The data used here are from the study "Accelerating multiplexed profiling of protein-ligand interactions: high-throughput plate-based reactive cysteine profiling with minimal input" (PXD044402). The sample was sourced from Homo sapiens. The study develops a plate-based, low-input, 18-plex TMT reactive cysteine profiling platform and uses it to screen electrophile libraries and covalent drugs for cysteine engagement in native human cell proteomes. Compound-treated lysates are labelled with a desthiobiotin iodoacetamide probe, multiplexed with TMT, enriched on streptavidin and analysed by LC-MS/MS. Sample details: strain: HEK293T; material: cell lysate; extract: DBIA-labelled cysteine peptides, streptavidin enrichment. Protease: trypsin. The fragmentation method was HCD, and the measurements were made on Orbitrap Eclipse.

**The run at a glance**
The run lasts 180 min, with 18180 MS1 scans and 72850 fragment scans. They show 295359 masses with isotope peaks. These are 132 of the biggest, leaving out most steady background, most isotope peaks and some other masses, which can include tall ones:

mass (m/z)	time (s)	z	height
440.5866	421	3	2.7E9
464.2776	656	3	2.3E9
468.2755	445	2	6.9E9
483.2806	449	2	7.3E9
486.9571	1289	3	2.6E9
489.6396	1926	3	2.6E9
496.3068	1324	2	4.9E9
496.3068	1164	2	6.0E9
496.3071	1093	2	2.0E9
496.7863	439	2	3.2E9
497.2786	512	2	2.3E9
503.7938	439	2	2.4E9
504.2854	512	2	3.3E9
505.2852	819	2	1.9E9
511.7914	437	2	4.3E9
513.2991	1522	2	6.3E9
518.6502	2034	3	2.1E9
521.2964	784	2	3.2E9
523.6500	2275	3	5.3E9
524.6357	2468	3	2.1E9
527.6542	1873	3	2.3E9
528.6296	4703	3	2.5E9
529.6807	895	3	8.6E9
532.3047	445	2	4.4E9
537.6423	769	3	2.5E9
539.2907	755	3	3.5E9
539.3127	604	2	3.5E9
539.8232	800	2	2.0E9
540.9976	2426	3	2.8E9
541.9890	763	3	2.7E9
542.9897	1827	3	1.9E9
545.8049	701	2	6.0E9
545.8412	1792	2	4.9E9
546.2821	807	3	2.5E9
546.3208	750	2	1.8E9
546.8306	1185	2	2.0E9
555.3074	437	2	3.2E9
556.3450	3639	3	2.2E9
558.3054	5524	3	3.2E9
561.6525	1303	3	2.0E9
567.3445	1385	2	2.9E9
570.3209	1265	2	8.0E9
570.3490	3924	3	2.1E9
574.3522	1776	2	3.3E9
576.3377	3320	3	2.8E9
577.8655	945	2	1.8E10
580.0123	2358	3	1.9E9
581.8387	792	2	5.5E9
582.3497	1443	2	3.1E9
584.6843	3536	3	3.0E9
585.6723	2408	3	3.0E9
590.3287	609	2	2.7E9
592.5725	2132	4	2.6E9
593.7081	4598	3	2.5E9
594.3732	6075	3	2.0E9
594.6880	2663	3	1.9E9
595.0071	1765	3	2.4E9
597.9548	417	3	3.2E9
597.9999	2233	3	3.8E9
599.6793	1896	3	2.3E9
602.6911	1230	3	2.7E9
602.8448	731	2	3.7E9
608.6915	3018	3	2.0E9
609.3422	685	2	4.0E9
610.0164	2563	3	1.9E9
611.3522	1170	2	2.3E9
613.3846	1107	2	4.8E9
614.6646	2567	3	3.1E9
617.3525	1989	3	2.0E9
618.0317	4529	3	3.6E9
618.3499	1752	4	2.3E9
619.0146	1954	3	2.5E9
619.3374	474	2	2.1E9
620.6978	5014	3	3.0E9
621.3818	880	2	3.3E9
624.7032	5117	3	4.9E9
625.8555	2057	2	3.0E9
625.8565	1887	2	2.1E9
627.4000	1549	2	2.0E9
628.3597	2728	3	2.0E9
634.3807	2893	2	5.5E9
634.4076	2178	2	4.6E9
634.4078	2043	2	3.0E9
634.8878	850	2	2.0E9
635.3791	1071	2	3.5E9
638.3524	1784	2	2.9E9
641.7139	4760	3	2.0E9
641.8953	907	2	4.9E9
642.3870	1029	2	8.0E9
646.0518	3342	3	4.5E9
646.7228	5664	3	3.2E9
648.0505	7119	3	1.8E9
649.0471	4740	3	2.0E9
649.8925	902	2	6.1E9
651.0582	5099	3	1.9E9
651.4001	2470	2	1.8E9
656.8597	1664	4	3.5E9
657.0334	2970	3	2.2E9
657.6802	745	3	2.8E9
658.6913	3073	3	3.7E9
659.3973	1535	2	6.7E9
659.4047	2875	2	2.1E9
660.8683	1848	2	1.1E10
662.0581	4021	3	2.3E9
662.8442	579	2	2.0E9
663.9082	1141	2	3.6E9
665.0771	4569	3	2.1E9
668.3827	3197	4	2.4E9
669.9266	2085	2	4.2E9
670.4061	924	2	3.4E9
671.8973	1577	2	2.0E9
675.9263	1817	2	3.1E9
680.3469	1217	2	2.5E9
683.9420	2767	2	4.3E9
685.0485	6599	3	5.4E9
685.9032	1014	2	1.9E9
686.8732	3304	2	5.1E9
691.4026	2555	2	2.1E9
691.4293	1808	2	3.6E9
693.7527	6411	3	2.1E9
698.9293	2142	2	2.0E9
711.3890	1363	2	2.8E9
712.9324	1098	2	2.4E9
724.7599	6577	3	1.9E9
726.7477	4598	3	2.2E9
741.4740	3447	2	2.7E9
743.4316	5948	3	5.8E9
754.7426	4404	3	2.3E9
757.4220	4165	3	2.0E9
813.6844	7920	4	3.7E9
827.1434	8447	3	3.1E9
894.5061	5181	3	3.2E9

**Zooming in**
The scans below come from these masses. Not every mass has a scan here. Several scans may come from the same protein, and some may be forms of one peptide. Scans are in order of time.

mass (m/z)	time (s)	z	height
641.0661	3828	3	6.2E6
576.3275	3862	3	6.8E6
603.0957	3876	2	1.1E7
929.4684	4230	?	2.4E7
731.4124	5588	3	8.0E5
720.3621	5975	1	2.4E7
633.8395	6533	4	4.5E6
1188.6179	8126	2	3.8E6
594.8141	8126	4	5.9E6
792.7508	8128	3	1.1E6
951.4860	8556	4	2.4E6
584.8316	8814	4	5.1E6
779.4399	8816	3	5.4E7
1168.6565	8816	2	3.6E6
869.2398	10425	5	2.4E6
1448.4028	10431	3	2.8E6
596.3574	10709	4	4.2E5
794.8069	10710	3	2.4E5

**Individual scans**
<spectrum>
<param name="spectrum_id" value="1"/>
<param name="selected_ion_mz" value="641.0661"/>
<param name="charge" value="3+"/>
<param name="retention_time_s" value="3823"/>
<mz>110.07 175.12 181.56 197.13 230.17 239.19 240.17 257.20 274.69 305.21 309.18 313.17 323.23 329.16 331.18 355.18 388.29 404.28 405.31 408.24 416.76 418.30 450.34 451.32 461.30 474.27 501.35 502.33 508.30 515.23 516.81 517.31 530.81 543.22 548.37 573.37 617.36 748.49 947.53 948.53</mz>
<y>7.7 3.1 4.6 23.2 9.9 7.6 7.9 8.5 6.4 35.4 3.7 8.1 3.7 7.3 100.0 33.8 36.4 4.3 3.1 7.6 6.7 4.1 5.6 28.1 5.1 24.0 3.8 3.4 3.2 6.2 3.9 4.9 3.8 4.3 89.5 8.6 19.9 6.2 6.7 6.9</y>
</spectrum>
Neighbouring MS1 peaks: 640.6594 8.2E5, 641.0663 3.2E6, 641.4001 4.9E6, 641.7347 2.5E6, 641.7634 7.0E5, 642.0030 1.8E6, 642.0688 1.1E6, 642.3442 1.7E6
Proposed peptide: ALLVGEHLNIIVTPK(+304.21)
Estimated confidence: moderate
Source protein: Complement C5 (C5, P01031), if the peptide is right
Ions assigned: 548.37 (y2), 305.21 (intact tag), 451.32 (y1), 474.27 (b9^2), 110.07 (Imm-H), 408.24 (b8-H2O^2), 948.53 (b9 iso1), 947.53 (b9), 274.69 (y2^2), 748.49 (y4), 530.81 (b10^2)

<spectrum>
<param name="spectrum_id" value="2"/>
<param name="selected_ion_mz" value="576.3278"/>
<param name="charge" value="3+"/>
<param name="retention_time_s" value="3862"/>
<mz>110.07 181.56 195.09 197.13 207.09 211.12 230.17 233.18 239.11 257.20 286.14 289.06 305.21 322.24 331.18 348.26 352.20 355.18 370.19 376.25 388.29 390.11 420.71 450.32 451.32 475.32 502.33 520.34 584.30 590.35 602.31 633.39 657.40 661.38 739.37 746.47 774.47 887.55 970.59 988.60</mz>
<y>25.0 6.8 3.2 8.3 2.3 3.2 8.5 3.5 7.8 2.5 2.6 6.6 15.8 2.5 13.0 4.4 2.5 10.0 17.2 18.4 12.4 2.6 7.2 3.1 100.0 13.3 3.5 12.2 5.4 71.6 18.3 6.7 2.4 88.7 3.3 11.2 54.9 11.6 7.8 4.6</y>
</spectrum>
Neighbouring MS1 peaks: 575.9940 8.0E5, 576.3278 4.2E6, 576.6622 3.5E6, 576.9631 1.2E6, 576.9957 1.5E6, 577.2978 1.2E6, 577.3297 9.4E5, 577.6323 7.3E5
Proposed peptide: (+304.21)-AVDALLTHC(+47.98)K(+304.21)
Estimated confidence: strong
Source protein: Ribosomal L1 domain-containing protein 1 (RSL1D1, O76021)
Ions assigned: 451.32 (y1), 661.38 (b4), 590.35 (b3), 774.47 (b5), 110.07 (Imm-H), 376.25 (b1), 602.31 (y2), 370.19 (y3^2), 305.21 (intact tag), 475.32 (b2), 887.55 (b6), 746.47 (a5), 970.59 (b7-H2O), 239.11 (int TH), 420.71 (y4^2), 633.39 (a4), 289.06 (int HC(+47.98)), 584.30 (y2-H2O), 988.60 (b7), 348.26 (a1), 739.37 (y3), 211.12 (int TH-CO), 390.11 (int THC(+47.98)), 286.14 (int VDA), 352.20 (int LTH)

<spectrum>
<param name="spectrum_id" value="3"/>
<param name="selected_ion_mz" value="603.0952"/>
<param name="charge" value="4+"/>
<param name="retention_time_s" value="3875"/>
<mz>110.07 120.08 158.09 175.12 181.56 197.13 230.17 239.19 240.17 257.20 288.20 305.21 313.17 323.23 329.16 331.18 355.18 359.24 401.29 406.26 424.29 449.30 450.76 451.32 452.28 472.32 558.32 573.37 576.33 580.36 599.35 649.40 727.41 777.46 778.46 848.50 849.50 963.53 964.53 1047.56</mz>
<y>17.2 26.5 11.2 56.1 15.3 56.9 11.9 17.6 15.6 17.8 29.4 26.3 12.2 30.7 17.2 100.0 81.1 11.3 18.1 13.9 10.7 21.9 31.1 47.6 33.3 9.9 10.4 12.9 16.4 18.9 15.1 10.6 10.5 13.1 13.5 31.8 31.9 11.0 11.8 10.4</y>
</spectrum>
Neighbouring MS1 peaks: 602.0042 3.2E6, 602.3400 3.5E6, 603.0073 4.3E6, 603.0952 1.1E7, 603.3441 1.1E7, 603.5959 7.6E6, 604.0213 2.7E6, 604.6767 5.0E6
Proposed peptide: none found

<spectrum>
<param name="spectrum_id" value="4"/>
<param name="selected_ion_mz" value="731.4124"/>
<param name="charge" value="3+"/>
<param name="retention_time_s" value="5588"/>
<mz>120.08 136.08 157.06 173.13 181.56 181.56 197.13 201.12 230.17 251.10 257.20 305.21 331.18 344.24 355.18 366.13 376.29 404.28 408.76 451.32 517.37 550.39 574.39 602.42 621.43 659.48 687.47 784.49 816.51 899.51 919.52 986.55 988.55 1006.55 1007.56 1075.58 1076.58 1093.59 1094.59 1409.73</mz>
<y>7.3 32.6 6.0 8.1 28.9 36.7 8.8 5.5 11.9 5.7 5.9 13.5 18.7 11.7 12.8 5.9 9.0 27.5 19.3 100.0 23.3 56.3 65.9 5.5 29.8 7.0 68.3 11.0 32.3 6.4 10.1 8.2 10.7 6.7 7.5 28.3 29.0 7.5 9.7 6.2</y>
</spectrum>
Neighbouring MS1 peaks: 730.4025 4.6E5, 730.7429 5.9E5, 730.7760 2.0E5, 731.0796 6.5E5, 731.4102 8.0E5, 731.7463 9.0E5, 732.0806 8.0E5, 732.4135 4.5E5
Proposed peptide: (+304.21)-VIGIECSSISDYAVK(+304.21)
Estimated confidence: very strong
Source protein: Protein arginine N-methyltransferase 1 (PRMT1, Q99873)
Ions assigned: 451.32 (y1), 687.47 (b4), 574.39 (b3), 550.39 (y2), 136.08 (Imm-Y), 816.51 (b5), 621.43 (y3), 1076.58 (b8-H2O iso1), 1075.58 (b8-H2O), 404.28 (b1), 517.37 (b2), 305.21 (intact tag), 784.49 (y4), 988.55 (b7-H2O), 919.52 (b6), 1094.59 (b8 iso1), 376.29 (a1), 986.55 (y6), 173.13 (int SI-CO), 1007.56 (b7 iso1), 1093.59 (b8), 659.48 (a4), 1006.55 (b7), 899.51 (y5), 366.13 (int SDY), 201.12 (int SI)

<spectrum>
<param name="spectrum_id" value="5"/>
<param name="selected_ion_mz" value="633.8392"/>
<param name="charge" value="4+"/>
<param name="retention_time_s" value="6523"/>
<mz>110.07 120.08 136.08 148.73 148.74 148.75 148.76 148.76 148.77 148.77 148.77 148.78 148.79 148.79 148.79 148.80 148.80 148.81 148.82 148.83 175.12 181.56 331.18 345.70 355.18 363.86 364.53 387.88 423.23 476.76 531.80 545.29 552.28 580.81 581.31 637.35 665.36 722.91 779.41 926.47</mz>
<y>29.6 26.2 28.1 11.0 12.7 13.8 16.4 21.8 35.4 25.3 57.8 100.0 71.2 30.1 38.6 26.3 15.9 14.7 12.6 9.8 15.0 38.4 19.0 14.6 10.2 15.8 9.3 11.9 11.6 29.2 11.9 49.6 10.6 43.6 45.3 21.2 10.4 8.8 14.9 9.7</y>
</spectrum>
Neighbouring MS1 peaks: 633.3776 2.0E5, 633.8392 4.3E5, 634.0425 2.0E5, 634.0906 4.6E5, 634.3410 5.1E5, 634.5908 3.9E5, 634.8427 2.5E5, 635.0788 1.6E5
Proposed peptide: (+304.21)-RNDYVHALVAYFNIEFTR
Estimated confidence: very strong
Source protein: Protein arginine N-methyltransferase 1 (PRMT1, Q99873)
Ions assigned: 545.29 (b6^2), 581.31 (b7^2 iso1), 580.81 (b7^2), 110.07 (Imm-H), 476.76 (b5^2), 136.08 (Imm-Y), 120.08 (Imm-F), 637.35 (b8^2), 363.86 (b6^3), 175.12 (y1), 779.41 (y6), 345.70 (b3^2), 423.23 (y3), 552.28 (y4), 665.36 (y5), 926.47 (y7)

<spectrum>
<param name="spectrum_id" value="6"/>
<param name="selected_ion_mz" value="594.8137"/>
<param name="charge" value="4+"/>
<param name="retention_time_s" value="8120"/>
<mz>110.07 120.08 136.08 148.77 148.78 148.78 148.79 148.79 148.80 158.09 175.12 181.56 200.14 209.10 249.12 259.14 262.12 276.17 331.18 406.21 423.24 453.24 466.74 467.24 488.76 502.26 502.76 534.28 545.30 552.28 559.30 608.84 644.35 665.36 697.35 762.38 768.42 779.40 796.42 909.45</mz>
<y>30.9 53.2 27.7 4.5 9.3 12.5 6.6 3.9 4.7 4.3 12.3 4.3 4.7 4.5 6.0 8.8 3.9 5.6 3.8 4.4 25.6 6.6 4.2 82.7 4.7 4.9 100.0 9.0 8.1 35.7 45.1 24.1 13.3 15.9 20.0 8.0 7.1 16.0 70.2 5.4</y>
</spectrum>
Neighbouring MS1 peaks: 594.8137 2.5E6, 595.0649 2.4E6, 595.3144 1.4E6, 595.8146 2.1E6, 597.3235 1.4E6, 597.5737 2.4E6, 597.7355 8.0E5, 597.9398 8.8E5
Compared with scan 5, the neutral mass is about 156.10 Da lighter. Shared peaks include that scan's y1, y3, y4, y5 and y6. Shifted by that mass, divided by the ion's charge: that scan's b6^2 to 467.24 (b5^2 here), b7^2 to 502.76 (b6^2 here), b8^2 to 559.30 (b7^2 here).
Proposed peptide: (+304.21)-NDYVHALVAYFNIEFTR
Estimated confidence: very strong
Source protein: Protein arginine N-methyltransferase 1 (PRMT1, Q99873)
Ions assigned: 502.76 (b6^2), 467.24 (b5^2), 796.42 (b4), 120.08 (Imm-F), 559.30 (b7^2), 552.28 (y4), 110.07 (Imm-H), 136.08 (Imm-Y), 423.24 (y3), 608.84 (b8^2), 697.35 (b3), 779.40 (y6), 665.36 (y5), 644.35 (b9^2), 175.12 (y1), 534.28 (b2), 259.14 (y2-NH3), 762.38 (y6-NH3), 768.42 (a4), 249.12 (int FT), 276.17 (y2), 909.45 (y7-NH3), 209.10 (int HA), 406.21 (y3-NH3), 158.09 (y1-NH3), 262.12 (int FN)

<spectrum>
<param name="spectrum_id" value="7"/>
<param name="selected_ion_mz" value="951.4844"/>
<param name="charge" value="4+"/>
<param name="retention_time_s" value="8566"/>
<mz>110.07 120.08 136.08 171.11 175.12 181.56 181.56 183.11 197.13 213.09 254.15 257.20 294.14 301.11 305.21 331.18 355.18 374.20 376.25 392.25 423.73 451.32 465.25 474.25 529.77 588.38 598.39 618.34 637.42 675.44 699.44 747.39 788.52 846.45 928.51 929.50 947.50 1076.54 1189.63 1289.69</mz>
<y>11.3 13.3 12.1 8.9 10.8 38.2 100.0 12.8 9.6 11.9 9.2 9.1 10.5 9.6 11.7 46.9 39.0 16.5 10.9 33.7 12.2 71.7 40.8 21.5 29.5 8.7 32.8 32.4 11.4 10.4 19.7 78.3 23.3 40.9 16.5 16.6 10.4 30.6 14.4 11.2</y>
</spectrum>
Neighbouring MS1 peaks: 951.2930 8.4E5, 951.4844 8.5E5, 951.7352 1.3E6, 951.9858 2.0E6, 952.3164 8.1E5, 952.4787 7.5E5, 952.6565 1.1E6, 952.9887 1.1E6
Proposed peptide: (+304.21)-SPEEVTELVLDNC(+57.02)LC(+57.02)VNGEIEGLNDTFK(+304.21)
Estimated confidence: strong
Source protein: Acidic leucine-rich nuclear phosphoprotein 32 family member E (ANP32E, Q9BTT0)
Ions assigned: 747.39 (b4), 451.32 (y1), 846.45 (b5), 392.25 (b1), 598.39 (y2), 618.34 (b3), 1076.54 (b7), 699.44 (y3), 929.50 (b6-H2O), 928.51 (y5), 1189.63 (b8), 120.08 (Imm-F), 305.21 (intact tag), 947.50 (b6), 301.11 (int NGE), 171.11 (int GL)

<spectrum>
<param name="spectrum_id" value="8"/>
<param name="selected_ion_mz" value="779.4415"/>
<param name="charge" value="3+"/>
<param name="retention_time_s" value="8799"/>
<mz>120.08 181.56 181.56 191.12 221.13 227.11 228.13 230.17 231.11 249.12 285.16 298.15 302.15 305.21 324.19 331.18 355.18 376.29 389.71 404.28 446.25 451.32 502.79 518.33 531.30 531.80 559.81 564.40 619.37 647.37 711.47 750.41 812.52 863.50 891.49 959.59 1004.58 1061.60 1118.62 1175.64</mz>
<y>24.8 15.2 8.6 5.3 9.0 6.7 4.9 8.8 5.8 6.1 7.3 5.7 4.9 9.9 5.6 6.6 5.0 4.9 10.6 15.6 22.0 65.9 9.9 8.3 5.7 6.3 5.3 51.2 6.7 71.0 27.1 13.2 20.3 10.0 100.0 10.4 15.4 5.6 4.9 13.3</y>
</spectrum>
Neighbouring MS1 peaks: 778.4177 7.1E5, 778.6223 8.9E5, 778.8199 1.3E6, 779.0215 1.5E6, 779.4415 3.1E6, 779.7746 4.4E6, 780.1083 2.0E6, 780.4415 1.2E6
Proposed peptide: (+304.21)-VNEMIIGGGMAFTFLK(+304.21)
Estimated confidence: very strong
Source protein: Phosphoglycerate kinase 1 (PGK1, P00558)
Ions assigned: 891.49 (b5), 647.37 (b3), 451.32 (y1), 564.40 (y2), 711.47 (y3), 120.08 (Imm-F), 812.52 (y4), 404.28 (b1), 1004.58 (b6), 1175.64 (b9), 959.59 (y5), 863.50 (a5), 305.21 (intact tag), 221.13 (int FT-CO), 518.33 (b2), 285.16 (int IGGG), 619.37 (a3), 249.12 (int FT), 231.11 (int FT-H2O), 1061.60 (b7), 228.13 (int IGG), 376.29 (a1), 1118.62 (b8)

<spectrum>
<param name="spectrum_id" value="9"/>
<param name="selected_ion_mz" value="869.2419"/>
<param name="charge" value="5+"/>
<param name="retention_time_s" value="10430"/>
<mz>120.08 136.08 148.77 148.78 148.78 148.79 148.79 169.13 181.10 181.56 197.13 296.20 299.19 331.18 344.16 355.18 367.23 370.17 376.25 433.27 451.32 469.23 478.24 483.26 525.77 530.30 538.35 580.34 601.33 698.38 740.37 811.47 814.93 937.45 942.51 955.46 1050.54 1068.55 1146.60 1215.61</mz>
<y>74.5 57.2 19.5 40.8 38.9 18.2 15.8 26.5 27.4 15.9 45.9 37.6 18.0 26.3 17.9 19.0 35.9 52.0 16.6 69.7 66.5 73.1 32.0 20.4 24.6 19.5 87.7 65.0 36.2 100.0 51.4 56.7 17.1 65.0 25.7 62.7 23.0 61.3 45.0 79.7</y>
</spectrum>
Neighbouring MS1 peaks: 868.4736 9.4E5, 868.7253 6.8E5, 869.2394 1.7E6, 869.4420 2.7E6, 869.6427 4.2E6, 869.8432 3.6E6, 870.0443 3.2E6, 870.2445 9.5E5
Proposed peptide: (+304.21)-QFC(+57.02)QSLFPVVAYAYC(+57.02)TIPTYPSGQIGFMLC(+57.02)SK(+304.21)
Estimated confidence: strong
Source protein: Spermidine synthase (SRM, P19623)
Ions assigned: 698.38 (y3), 538.35 (y2), 1215.61 (b7), 120.08 (Imm-F), 433.27 (b1), 451.32 (y1), 580.34 (b2), 937.45 (b5-H2O), 955.46 (b5), 1068.55 (b6), 136.08 (Imm-Y), 811.47 (y4), 370.17 (int PSGQ), 740.37 (b3), 197.13 (int PV), 1146.60 (y7), 296.20 (int PVV), 601.33 (int PVVAYA), 367.23 (int PVVA), 169.13 (int PV-CO), 942.51 (y5), 1050.54 (b6-H2O), 483.26 (int PSGQI), 530.30 (int PVVAY), 814.93 (y12^2)

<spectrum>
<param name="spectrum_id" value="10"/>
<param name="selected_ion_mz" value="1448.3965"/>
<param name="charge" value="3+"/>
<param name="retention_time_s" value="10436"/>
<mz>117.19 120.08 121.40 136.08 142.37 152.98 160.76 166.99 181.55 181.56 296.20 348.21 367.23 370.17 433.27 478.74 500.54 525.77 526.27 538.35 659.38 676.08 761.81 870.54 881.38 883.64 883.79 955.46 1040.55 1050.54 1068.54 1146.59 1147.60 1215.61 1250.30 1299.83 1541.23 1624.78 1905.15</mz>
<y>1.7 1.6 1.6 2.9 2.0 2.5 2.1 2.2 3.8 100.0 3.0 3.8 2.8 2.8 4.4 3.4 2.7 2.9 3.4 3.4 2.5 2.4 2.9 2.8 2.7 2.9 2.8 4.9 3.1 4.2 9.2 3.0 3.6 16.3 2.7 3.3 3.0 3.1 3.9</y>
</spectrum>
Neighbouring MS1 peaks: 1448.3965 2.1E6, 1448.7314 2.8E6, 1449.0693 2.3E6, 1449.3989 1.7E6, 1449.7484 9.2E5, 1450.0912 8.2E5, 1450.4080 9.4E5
Proposed peptide: (+304.21)-QFC(+57.02)QSLFPVVAYAYC(+57.02)TIPTYPSGQIGFMLC(+57.02)SK(+304.21) via the M+1 peak
Estimated confidence: weak
Source protein: Spermidine synthase (SRM, P19623), if the peptide is right
Ions assigned: 1215.61 (b7), 1068.54 (b6), 955.46 (b5), 433.27 (b1), 1050.54 (b6-H2O), 1147.60 (y7 iso1), 538.35 (y2), 1040.55 (a6), 296.20 (int PVV), 1146.59 (y7), 136.08 (Imm-Y), 367.23 (int PVVA), 370.17 (int PSGQ), 120.08 (Imm-F)

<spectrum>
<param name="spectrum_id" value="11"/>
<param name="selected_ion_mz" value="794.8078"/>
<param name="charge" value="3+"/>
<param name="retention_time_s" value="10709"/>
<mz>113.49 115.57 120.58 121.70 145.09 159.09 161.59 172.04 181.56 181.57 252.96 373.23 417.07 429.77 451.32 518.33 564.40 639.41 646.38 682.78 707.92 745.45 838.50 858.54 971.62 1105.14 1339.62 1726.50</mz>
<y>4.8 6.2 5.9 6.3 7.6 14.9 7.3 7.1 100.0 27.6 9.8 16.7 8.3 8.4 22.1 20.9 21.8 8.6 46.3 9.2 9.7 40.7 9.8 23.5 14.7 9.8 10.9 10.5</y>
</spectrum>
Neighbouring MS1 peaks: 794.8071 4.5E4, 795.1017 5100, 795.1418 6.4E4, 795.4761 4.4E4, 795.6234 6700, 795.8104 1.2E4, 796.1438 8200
Proposed peptide: (+304.21)-GGVQVLLQQWIEYIK(+304.21)
Estimated confidence: very strong
Source protein: Cullin-4B (CUL4B, Q13620)
Ions assigned: 646.38 (b4), 745.45 (b5), 858.54 (b6), 451.32 (y1), 564.40 (y2), 518.33 (b3), 159.09 (Imm-W), 971.62 (b7), 838.50 (y4-H2O)

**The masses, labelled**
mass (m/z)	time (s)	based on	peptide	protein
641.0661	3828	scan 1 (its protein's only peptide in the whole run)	ALLVGEHLNIIVTPK(+304.21) (uncertain)	C5, if the peptide is right (rests on one peptide)
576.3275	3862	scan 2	(+304.21)-AVDALLTHC(+47.98)K(+304.21)	RSL1D1
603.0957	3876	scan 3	unknown	-
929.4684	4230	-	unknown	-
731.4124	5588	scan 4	(+304.21)-VIGIECSSISDYAVK(+304.21)	PRMT1
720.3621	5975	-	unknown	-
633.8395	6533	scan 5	(+304.21)-RNDYVHALVAYFNIEFTR	PRMT1
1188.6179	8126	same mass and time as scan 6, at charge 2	(+304.21)-NDYVHALVAYFNIEFTR	PRMT1
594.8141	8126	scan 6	(+304.21)-NDYVHALVAYFNIEFTR	PRMT1
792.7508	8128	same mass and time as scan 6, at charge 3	(+304.21)-NDYVHALVAYFNIEFTR	PRMT1
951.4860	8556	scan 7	(+304.21)-SPEEVTELVLDNC(+57.02)LC(+57.02)VNGEIEGLNDTFK(+304.21)	ANP32E
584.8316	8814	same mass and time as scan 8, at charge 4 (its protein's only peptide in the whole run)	(+304.21)-VNEMIIGGGMAFTFLK(+304.21)	PGK1 (rests on one peptide)
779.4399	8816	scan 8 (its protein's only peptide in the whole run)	(+304.21)-VNEMIIGGGMAFTFLK(+304.21)	PGK1 (rests on one peptide)
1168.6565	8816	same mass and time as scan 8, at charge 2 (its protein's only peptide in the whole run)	(+304.21)-VNEMIIGGGMAFTFLK(+304.21)	PGK1 (rests on one peptide)
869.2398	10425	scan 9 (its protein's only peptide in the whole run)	(+304.21)-QFC(+57.02)QSLFPVVAYAYC(+57.02)TIPTYPSGQIGFMLC(+57.02)SK(+304.21)	SRM (rests on one peptide)
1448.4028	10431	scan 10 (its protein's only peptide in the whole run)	(+304.21)-QFC(+57.02)QSLFPVVAYAYC(+57.02)TIPTYPSGQIGFMLC(+57.02)SK(+304.21) via the M+1 peak (uncertain)	SRM, if the peptide is right (rests on one peptide)
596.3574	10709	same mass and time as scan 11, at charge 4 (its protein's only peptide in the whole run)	(+304.21)-GGVQVLLQQWIEYIK(+304.21)	CUL4B (rests on one peptide)
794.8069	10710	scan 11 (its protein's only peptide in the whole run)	(+304.21)-GGVQVLLQQWIEYIK(+304.21)	CUL4B (rests on one peptide)

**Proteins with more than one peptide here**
- Scans 4, 5 and 6: 3 peptides of Protein arginine N-methyltransferase 1 (PRMT1, Q99873). These scans cover residues 114-128 and 277-294 of its 371 residues.